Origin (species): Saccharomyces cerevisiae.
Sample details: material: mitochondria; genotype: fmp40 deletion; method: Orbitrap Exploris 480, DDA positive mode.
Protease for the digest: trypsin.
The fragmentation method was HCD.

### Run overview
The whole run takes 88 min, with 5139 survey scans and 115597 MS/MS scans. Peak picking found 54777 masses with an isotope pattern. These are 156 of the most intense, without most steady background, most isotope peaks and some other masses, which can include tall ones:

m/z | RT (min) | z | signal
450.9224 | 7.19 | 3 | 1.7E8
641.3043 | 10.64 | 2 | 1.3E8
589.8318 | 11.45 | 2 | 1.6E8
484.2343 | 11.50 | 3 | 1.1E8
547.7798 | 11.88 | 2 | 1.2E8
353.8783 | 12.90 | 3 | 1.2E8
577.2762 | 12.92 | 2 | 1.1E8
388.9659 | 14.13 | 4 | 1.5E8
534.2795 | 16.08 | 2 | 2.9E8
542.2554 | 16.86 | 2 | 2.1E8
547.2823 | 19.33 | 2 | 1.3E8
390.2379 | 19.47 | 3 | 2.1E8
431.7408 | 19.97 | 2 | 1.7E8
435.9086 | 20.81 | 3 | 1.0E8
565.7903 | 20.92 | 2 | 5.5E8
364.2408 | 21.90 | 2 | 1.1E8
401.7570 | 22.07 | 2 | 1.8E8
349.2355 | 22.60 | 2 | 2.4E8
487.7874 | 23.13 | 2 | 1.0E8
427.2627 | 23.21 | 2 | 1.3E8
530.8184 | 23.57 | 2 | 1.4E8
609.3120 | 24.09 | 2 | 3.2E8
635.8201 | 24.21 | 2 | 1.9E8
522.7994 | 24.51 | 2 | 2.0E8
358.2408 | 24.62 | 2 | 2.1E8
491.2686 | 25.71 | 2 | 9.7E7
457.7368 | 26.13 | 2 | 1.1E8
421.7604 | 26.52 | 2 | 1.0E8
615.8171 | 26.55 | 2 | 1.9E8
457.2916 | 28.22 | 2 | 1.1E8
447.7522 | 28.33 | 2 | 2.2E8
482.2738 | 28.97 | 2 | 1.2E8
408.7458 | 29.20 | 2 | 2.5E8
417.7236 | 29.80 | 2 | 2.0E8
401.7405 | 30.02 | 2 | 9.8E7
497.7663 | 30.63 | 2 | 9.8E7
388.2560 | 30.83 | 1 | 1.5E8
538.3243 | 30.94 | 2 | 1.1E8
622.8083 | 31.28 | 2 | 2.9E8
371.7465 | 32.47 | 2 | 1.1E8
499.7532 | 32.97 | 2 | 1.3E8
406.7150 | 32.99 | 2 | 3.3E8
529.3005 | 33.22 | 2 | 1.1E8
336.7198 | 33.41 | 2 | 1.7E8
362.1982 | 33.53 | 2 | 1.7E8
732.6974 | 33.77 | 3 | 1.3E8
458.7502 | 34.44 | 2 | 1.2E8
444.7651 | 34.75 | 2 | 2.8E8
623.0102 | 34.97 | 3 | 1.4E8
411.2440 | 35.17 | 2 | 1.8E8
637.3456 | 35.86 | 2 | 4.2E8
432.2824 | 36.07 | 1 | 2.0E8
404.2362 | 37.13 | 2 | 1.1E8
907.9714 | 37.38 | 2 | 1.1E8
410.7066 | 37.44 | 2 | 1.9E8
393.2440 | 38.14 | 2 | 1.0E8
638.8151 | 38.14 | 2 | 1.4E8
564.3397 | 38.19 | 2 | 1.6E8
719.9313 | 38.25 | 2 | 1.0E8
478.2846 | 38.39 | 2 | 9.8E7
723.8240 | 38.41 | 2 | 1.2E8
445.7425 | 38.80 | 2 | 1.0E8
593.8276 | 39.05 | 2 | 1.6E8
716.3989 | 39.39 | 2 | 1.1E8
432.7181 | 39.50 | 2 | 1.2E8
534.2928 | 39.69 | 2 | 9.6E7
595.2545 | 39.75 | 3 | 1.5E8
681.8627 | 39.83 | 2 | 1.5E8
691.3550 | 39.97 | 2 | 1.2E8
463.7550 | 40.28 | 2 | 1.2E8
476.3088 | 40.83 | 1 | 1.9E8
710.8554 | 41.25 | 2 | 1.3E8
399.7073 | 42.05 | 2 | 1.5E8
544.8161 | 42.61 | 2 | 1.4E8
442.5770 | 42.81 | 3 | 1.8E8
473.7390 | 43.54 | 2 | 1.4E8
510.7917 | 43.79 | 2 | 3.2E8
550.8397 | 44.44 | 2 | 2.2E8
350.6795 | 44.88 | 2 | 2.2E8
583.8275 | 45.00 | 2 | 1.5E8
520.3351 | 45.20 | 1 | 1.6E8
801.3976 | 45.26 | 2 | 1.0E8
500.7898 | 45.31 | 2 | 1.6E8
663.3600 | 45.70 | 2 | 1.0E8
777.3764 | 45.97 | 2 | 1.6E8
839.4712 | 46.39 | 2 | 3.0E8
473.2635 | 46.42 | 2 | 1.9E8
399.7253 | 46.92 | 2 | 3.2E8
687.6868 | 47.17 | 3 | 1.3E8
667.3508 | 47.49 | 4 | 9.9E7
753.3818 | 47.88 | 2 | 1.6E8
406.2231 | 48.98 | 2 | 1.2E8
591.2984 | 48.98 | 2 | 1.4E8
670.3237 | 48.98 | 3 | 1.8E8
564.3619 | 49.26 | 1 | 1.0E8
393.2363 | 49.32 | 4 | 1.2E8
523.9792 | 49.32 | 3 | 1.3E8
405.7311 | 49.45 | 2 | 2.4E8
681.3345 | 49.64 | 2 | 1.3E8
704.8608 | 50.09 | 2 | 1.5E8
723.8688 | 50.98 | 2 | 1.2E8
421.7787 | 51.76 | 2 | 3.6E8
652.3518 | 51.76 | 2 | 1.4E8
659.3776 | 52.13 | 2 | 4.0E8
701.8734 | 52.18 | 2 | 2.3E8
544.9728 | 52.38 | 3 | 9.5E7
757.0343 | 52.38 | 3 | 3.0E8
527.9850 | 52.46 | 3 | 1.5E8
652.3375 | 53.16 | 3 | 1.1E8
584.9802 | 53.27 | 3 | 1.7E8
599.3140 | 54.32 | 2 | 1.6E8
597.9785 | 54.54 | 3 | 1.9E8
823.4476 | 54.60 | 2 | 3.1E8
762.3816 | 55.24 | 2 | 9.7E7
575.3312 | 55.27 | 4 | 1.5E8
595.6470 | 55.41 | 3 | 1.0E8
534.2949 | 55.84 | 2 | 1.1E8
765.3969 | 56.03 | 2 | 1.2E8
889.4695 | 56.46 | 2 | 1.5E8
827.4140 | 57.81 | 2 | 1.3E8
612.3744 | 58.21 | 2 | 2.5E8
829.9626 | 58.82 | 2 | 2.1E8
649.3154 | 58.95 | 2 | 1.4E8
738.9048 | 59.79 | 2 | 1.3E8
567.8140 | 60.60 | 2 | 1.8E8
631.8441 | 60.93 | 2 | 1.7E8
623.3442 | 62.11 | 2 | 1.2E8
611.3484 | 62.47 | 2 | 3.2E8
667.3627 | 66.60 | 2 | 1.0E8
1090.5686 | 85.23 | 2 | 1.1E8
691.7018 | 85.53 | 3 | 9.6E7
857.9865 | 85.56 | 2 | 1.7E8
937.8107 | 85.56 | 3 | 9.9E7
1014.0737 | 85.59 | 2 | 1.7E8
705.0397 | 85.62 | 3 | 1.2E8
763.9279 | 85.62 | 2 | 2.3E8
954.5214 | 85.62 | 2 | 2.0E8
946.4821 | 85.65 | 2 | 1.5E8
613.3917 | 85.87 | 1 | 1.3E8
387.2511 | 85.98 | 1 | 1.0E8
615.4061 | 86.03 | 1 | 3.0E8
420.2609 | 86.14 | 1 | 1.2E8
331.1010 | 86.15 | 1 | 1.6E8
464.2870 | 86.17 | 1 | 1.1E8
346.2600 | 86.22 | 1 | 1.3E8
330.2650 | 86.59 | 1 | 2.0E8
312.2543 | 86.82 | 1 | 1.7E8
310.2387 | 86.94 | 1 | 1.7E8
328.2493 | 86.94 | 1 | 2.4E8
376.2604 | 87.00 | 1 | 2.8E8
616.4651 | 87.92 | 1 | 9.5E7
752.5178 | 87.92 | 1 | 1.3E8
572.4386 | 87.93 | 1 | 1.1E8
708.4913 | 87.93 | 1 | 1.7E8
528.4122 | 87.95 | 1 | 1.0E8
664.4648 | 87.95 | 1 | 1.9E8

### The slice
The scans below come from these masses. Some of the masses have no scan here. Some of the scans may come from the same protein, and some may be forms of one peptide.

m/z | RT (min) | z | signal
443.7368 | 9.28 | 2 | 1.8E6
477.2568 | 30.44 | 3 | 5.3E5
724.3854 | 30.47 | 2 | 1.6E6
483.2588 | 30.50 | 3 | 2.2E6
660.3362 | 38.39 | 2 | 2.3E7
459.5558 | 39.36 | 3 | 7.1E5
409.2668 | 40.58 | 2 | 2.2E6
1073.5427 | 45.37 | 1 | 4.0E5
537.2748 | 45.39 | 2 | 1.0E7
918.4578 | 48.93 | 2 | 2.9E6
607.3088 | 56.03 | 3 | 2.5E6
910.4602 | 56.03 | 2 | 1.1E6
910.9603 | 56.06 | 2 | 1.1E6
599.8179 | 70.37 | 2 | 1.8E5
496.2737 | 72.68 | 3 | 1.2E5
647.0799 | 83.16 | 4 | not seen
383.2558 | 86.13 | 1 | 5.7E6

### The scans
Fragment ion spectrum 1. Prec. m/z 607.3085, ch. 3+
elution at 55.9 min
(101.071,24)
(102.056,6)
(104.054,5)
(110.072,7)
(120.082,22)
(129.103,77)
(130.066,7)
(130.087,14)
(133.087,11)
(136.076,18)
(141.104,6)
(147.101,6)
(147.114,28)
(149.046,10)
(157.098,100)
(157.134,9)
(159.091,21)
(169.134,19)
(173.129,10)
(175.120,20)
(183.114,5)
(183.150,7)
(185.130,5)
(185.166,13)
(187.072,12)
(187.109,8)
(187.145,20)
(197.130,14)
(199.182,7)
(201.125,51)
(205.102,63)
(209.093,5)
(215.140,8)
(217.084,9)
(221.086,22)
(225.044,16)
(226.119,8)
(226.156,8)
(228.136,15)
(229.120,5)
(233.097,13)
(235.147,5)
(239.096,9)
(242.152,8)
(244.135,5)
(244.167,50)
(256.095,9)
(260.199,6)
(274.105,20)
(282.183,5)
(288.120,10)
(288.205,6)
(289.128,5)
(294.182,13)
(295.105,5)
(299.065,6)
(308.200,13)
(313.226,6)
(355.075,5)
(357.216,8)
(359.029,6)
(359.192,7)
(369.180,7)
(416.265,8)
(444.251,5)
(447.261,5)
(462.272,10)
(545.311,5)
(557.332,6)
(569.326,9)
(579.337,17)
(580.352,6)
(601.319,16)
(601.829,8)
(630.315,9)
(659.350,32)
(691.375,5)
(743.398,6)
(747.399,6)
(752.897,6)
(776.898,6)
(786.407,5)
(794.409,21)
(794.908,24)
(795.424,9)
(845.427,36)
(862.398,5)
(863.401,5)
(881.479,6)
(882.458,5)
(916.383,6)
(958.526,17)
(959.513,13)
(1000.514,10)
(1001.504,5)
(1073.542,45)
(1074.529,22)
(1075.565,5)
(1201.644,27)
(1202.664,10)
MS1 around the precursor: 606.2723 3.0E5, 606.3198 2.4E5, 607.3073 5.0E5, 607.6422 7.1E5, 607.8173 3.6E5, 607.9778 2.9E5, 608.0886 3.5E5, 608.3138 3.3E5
What each peak is: y1 at 175.120 | y2 at 288.205 | y3 at 416.265 | y4 at 545.311 | y5 at 659.350 | y6 at 845.427 | y7 at 958.526 | y8 at 1073.542 | y9 at 1201.644 | y9^2 at 601.319 | y13^2 at 794.409 | b2 at 233.097 | b8 at 862.398 | a2 at 205.102 | internal-GES-H2O at 256.095 | internal-GES at 274.105 | internal-IKD at 357.216 | internal-SIKD at 444.251 | immonium Q at 101.071 | immonium E at 102.056 | immonium M at 104.054 | immonium W at 159.091 | y13^2 13C at 794.908
Top candidate: TMGESIKDIWNEQIR
P(correct): 99%

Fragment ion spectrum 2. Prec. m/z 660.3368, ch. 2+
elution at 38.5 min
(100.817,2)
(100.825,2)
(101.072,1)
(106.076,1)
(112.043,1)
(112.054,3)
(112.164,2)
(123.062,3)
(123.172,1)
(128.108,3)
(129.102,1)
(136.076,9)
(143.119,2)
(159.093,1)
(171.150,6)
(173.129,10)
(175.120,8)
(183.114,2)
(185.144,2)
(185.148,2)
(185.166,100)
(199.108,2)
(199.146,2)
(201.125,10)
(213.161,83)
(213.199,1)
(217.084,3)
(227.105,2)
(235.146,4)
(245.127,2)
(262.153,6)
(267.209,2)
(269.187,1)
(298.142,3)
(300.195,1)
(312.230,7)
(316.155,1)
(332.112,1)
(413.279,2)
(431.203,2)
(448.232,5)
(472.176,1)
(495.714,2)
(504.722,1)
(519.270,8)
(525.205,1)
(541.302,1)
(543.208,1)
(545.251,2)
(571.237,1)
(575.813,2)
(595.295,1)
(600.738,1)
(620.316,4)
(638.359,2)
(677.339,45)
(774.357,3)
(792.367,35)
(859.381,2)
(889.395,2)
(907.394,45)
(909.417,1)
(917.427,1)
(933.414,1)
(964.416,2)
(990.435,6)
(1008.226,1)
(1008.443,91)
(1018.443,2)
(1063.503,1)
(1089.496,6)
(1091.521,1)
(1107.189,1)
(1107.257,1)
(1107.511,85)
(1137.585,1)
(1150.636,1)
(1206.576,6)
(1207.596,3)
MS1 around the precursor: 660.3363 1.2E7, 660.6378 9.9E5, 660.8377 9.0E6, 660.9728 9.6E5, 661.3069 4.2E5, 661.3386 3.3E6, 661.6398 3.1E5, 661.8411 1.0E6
What each peak is: y1 at 175.120 | y2 at 262.153 | y3 at 448.232 | y4 at 519.270 | y5 at 620.316 | y6 at 677.339 | y7 at 792.367 | y8 at 907.394 | y9 at 1008.443 | y9^2 at 504.722 | y10 at 1107.511 | y11 at 1206.576 | b2 at 213.161 | b3 at 312.230 | b4 at 413.279 | y2-NH3 at 245.127 | y3-NH3 at 431.203 | y7-H2O at 774.357 | y9-H2O at 990.435 | y10-H2O at 1089.496 | y10-H2O^2 at 545.251 | a2 at 185.166 | internal-VV-CO at 171.150 | internal-VT-CO at 173.129 | internal-VT-H2O at 183.114 | internal-VV at 199.146 | internal-VT at 201.125 | internal-TD at 217.084 | internal-VTD-H2O at 298.142 | internal-VVT at 300.195 | internal-VTD at 316.155 | internal-TDD at 332.112 | immonium W at 159.093
Top candidate: LVVTDDGTAWSR
P(correct): 99%

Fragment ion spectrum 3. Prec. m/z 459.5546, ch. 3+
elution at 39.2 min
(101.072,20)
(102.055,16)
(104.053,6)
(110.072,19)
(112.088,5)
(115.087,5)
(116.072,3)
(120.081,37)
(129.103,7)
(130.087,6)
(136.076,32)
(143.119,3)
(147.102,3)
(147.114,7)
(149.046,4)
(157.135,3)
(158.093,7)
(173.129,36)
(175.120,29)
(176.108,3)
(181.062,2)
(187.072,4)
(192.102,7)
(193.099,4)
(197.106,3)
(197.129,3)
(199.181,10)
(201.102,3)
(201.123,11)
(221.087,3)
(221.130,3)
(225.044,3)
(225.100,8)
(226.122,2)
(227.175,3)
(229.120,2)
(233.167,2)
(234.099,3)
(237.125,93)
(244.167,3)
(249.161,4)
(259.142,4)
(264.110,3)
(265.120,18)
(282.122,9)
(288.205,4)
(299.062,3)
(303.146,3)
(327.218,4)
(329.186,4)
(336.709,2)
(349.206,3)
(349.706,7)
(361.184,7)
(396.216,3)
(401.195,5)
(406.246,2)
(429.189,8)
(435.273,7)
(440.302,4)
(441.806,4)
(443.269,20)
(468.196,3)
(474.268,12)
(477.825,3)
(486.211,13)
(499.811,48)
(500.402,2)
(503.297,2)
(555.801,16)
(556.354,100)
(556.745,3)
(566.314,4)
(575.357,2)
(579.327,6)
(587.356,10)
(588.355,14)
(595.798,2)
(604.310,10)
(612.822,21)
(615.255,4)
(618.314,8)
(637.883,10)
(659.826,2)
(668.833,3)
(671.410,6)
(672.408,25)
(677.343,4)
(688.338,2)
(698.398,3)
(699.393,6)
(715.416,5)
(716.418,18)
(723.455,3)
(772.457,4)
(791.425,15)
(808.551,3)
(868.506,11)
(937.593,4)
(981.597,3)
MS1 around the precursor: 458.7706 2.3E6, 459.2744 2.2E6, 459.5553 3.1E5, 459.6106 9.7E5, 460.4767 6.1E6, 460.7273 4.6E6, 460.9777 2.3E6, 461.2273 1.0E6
What each peak is: no assignments
Top candidate: not identified

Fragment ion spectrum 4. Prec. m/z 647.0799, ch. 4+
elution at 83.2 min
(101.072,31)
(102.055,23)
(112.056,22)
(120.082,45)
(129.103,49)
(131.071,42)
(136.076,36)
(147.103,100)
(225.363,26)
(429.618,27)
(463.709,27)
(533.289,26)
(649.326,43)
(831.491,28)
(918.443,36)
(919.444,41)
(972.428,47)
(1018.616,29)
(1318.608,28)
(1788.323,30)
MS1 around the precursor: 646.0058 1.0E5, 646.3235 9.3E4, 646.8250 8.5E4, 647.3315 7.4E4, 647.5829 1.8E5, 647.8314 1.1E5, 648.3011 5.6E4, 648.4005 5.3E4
What each peak is: no assignments
Top candidate: unassigned

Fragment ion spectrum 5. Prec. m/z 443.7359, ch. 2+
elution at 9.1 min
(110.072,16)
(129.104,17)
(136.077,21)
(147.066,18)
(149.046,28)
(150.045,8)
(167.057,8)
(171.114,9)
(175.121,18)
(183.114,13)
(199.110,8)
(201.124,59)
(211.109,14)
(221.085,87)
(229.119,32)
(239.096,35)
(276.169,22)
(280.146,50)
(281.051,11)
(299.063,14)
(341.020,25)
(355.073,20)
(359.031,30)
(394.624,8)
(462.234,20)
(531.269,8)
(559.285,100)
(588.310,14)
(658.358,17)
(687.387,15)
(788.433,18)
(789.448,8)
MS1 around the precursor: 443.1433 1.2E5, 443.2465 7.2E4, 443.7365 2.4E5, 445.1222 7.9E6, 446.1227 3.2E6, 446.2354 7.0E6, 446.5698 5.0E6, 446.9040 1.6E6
What each peak is: y1 at 175.121 | y2 at 276.169 | y4 at 462.234 | y5 at 559.285 | y5^2 at 280.146 | y6 at 658.358 | b2 at 229.119 | b2-H2O at 211.109 | a2 at 201.124
Top candidate: EVVPGETR
P(correct): 99%

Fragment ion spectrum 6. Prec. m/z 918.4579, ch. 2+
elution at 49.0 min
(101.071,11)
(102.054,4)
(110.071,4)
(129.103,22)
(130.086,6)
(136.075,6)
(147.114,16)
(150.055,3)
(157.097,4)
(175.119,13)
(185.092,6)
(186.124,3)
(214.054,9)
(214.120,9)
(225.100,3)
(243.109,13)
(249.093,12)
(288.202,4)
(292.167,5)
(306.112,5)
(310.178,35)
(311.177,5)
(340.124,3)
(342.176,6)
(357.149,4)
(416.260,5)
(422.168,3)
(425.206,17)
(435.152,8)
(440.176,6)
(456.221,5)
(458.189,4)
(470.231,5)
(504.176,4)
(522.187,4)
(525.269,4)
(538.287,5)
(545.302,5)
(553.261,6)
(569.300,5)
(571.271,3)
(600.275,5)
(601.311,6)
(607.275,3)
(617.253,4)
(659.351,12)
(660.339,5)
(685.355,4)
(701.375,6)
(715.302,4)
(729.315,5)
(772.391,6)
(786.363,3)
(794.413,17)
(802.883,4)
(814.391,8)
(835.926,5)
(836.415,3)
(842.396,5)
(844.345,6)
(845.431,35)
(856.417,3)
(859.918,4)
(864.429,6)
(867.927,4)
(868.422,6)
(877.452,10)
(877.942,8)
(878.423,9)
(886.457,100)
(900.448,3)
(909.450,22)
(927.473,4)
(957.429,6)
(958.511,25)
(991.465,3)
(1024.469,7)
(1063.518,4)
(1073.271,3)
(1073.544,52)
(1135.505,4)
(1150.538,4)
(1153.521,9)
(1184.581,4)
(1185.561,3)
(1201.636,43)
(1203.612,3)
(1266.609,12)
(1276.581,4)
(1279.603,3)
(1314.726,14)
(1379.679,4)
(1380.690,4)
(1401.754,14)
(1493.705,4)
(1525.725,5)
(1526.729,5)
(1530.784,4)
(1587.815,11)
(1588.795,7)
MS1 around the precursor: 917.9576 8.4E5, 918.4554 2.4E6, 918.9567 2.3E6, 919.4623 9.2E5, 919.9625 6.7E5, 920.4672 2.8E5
Relative to scan 1, the neutral mass is about 16.00 Da heavier. The peaks in common include scan 1's y4, y5, y6, y7, y8, y9, y9^2 and y13^2. Moved by the same mass: scan 1's b2 to 249.093.
What each peak is: y1 at 175.119 | y2 at 288.202 | y3 at 416.260 | y4 at 545.302 | y5 at 659.351 | y6 at 845.431 | y7 at 958.511 | y8 at 1073.544 | y9 at 1201.636 | y9^2 at 601.311 | y10 at 1314.726 | y11 at 1401.754 | y11^2 at 701.375 | y12 at 1530.784 | y13 at 1587.815 | y13^2 at 794.413 | y14^2 at 867.927 | b2 at 249.093 | b3 at 306.112 | b4 at 435.152 | b5 at 522.187 | b9 at 991.465 | y14-CH4SO^2 at 835.926 | b2-CH4SO at 185.092 | b5-CH4SO at 458.189 | b5-H2O at 504.176 | b6-CH4SO at 571.271 | b6-H2O at 617.253 | b8-CH4SO at 814.391 | b9-CH4SO at 927.473 | p-CH4SO^2 at 886.457 | p-H2O^2 at 909.450 | immonium Q at 101.071 | immonium E at 102.054 | y14^2 13C at 868.422
Top candidate: TM[+15.9949]GESIKDIWNEQIR
P(correct): 99%

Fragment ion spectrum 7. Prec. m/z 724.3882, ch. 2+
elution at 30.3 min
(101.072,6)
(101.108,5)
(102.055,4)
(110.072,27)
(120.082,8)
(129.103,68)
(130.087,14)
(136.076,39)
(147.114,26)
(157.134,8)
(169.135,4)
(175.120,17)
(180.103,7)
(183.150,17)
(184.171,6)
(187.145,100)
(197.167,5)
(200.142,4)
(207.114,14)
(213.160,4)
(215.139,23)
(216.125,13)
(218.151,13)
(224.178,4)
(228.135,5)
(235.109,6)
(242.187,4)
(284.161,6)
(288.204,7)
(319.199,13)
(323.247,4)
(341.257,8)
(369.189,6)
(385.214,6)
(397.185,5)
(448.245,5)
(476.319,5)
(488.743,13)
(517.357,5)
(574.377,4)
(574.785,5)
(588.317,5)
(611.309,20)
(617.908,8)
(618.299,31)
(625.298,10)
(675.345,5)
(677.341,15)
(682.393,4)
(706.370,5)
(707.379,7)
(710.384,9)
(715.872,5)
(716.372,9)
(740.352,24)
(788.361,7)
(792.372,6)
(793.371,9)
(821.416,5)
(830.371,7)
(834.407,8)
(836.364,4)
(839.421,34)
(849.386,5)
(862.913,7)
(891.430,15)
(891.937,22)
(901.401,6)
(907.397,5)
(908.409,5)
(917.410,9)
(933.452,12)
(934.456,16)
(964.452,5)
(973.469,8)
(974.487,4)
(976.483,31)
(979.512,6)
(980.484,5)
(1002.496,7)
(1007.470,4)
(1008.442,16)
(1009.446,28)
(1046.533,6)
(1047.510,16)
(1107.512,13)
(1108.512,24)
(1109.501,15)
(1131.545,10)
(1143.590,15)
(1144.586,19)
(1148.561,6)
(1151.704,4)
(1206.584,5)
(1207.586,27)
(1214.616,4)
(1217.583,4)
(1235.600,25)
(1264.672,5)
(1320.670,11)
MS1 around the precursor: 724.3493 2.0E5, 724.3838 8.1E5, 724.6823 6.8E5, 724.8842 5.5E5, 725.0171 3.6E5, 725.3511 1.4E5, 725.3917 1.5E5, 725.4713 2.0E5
Against scan 2, this peptide measures about 128.10 Da heavier. Recurring here: that scan's y1, y6, y7, y8, y9, y10 and y11. Shifted by that mass: scan 2's b2 to 341.257 (b3 here).
What each peak is: y1 at 175.120 | y6 at 677.341 | y7 at 792.372 | y8 at 907.397 | y9 at 1008.442 | y10 at 1107.512 | y11 at 1206.584 | b2 at 242.187 | b3 at 341.257 | b2-H2O at 224.178 | b3-H2O at 323.247 | a1 at 101.108 | p-NH3^2 at 715.872
Top candidate: KLVVTDDGTAWSR
P(correct): 90%

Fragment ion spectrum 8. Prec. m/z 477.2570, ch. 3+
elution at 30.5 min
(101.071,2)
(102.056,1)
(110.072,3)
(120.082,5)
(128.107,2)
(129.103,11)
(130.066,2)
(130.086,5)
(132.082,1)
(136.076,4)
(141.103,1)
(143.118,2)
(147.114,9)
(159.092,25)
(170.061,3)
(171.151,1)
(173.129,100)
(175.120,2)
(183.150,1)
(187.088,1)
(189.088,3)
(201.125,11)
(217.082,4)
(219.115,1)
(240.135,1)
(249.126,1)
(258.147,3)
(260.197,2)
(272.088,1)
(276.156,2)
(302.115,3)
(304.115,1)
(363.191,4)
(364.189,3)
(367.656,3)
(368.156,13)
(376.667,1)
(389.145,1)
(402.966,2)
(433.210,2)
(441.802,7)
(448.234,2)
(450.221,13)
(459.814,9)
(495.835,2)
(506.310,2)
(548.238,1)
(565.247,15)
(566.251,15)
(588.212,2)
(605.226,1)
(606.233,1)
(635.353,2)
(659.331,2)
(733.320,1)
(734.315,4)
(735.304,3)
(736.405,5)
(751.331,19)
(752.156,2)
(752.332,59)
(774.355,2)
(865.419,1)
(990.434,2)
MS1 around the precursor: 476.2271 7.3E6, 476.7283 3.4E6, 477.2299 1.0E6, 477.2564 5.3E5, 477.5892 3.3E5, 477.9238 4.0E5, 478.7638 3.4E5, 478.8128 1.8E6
What each peak is: y1 at 175.120 | y3 at 448.234 | y6 at 659.331 | y7 at 774.355 | y9 at 990.434 | immonium W at 159.092
Top candidate: KLVVTDDGT[-18.0106]AWSR
P(correct): 20%
Runners-up: KLVVTDD[-18.0106]GTAWSR (prob. 10%)
The fragments leave the site open.

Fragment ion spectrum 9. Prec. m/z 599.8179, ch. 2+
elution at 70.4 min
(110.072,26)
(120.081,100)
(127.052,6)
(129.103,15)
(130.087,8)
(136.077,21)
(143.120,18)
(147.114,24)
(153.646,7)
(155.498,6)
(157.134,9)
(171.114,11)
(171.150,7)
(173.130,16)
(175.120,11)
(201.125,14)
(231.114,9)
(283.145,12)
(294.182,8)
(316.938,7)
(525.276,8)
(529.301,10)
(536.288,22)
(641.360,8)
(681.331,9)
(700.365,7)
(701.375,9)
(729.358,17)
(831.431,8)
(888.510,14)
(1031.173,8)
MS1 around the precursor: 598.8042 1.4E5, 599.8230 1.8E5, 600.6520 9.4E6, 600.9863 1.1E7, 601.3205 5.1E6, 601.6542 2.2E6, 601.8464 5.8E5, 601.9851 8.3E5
What each peak is: no assignments
Top candidate: unknown

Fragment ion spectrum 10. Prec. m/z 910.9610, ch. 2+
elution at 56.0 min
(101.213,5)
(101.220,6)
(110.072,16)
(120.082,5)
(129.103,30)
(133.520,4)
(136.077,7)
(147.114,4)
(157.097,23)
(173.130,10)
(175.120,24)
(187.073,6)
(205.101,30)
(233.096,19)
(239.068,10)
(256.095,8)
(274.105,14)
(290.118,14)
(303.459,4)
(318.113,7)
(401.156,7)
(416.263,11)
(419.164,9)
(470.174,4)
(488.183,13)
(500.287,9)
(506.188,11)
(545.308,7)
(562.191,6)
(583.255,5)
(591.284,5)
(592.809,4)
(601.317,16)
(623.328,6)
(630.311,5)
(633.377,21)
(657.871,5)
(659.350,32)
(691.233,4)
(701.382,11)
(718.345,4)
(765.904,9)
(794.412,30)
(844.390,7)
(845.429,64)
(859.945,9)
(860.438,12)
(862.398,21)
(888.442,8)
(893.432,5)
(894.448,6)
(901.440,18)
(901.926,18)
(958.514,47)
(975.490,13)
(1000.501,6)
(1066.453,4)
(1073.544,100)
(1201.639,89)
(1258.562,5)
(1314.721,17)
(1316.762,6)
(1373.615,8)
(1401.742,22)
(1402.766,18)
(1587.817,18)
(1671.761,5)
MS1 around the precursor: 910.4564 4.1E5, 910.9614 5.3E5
What each peak is: y1 at 175.120 | y3 at 416.263 | y4 at 545.308 | y5 at 659.350 | y6 at 845.429 | y7 at 958.514 | y8 at 1073.544 | y9 at 1201.639 | y9^2 at 601.317 | y10 at 1314.721 | y10^2 at 657.871 | y11 at 1401.742 | y11^2 at 701.382 | y12^2 at 765.904 | y13 at 1587.817 | y13^2 at 794.412 | y14^2 at 859.945 | b2 at 233.096 | b3 at 290.118 | b4 at 419.164 | b5 at 506.188 | b8 at 862.398 | b9 at 975.490 | y9-NH3^2 at 592.809 | b4-H2O at 401.156 | b5-H2O at 488.183 | b8-H2O at 844.390 | a2 at 205.101 | p-H2O^2 at 901.440 | internal-GE at 187.073 | internal-GES-H2O at 256.095 | internal-GES at 274.105 | internal-MGE at 318.113
Top candidate: TMGESIKDIWNEQIR with an M+1 precursor
P(correct): 99%

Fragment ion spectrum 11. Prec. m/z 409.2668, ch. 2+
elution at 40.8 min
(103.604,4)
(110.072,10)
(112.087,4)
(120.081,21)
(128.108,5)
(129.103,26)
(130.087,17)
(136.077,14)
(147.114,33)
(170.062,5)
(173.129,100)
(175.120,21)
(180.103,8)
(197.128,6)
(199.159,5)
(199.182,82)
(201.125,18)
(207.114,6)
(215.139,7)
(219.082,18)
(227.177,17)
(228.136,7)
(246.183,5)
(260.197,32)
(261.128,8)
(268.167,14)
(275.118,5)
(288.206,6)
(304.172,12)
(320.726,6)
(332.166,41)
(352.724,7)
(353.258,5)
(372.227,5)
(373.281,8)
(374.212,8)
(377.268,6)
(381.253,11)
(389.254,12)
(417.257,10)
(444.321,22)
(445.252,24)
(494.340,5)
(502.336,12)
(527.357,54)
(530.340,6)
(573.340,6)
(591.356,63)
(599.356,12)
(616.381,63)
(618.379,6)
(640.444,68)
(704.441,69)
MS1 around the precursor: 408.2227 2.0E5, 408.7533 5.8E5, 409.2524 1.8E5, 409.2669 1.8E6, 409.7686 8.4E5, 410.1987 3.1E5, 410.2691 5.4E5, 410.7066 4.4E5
What each peak is: y1 at 147.114 | y2 at 260.197 | y3 at 373.281 | y4 at 444.321 | y5 at 591.356 | y6 at 704.441 | y6^2 at 352.724 | b2 at 227.177 | b3 at 374.212 | b4 at 445.252 | y1-H2O at 129.103 | y1-NH3 at 130.087 | y5-CH4SO at 527.357 | y6-CH4SO at 640.444 | y6-CH4SO^2 at 320.726 | b4-CH4SO at 381.253 | b5-CH4SO at 494.340 | a2 at 199.182 | a4 at 417.257 | p-CH4SO^2 at 377.268 | internal-LM[+15.9949]A at 332.166
Top candidate: ILM[+15.9949]ALLK
P(correct): 99%

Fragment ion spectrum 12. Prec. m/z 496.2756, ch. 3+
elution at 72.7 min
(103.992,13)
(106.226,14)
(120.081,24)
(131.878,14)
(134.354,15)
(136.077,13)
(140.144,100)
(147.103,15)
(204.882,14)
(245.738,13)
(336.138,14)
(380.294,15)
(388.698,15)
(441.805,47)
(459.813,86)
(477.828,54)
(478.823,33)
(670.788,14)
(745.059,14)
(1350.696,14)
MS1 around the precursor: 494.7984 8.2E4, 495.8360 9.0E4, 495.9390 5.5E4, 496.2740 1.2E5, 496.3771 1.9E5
What each peak is: no assignments
Top candidate: no peptide assigned

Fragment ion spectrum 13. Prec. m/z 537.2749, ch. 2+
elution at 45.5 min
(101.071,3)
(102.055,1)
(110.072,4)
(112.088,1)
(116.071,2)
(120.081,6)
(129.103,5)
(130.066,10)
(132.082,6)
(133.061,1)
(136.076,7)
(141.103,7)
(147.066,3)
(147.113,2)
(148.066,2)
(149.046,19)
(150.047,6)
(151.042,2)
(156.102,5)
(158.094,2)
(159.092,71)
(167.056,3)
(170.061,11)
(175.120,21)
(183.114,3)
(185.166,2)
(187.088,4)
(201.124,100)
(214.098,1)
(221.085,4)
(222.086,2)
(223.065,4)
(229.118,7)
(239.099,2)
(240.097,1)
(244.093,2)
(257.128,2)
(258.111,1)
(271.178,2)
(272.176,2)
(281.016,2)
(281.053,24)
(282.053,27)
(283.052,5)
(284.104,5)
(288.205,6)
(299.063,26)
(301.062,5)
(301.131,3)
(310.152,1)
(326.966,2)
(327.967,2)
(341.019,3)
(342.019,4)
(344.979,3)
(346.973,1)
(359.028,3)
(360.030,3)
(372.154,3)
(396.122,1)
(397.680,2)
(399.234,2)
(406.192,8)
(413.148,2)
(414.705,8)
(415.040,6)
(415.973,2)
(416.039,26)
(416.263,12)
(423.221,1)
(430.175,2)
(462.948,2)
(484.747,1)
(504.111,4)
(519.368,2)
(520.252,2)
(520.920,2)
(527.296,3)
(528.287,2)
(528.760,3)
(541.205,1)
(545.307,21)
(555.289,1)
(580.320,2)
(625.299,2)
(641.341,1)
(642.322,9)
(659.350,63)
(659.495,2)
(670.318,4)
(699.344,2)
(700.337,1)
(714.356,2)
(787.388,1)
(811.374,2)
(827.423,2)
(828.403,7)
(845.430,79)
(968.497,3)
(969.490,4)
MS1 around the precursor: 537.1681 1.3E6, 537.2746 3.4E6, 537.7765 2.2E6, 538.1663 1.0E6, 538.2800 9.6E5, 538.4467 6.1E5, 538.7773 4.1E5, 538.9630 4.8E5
Compared with scan 1, the neutral mass is about 746.37 Da lighter. Shared peaks include scan 1's y1, y2, y3, y4, y5 and y6.
What each peak is: y1 at 175.120 | y2 at 288.205 | y3 at 416.263 | y4 at 545.307 | y5 at 659.350 | y6 at 845.430 | y6^2 at 423.221 | b2 at 229.118 | y1-NH3 at 158.094 | y2-NH3 at 271.178 | y3-NH3 at 399.234 | y4-H2O at 527.296 | y5-H2O at 641.341 | y5-NH3 at 642.322 | y6-H2O at 827.423 | y6-NH3 at 828.403 | y6-NH3^2 at 414.705 | a2 at 201.124 | p-NH3^2 at 528.760 | internal-EQ-H2O at 240.097 | internal-NE at 244.093 | internal-EQ at 258.111 | internal-WN at 301.131 | internal-NEQ at 372.154 | internal-WNE at 430.175 | immonium Q at 101.071 | immonium E at 102.055 | immonium R-NH3 at 112.088 | immonium W at 159.092
Top candidate: DIWNEQIR
P(correct): 99%

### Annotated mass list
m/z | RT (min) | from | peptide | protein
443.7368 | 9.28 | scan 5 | EVVPGETR | MIC12
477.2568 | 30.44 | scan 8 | KLVVTDDGT[-18.0106]AWSR (only a guess) | MIC12, if the peptide is right
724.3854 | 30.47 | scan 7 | KLVVTDDGTAWSR | MIC12
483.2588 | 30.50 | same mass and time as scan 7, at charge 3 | KLVVTDDGTAWSR | MIC12
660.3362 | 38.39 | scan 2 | LVVTDDGTAWSR | MIC12
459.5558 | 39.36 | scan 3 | unknown | -
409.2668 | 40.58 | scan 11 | ILM[+15.9949]ALLK | BNA4
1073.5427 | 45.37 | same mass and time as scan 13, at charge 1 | DIWNEQIR | MIC12
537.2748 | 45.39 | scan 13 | DIWNEQIR | MIC12
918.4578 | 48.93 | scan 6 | TM[+15.9949]GESIKDIWNEQIR | MIC12
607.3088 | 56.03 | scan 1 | TMGESIKDIWNEQIR | MIC12
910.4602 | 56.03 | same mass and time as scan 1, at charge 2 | TMGESIKDIWNEQIR | MIC12
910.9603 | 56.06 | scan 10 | TMGESIKDIWNEQIR with an M+1 precursor | MIC12
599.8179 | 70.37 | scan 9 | unknown | -
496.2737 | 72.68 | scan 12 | unknown | -
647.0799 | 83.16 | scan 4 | unknown | -
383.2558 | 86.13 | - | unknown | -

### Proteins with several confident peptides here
- Scans 1, 2, 5, 6, 7, 10 and 13: 5 peptides of MICOS complex subunit MIC12 (MIC12, P38341). These scans cover residues 57-64 and 67-94 of its 106 residues. Scan 8 may belong here too.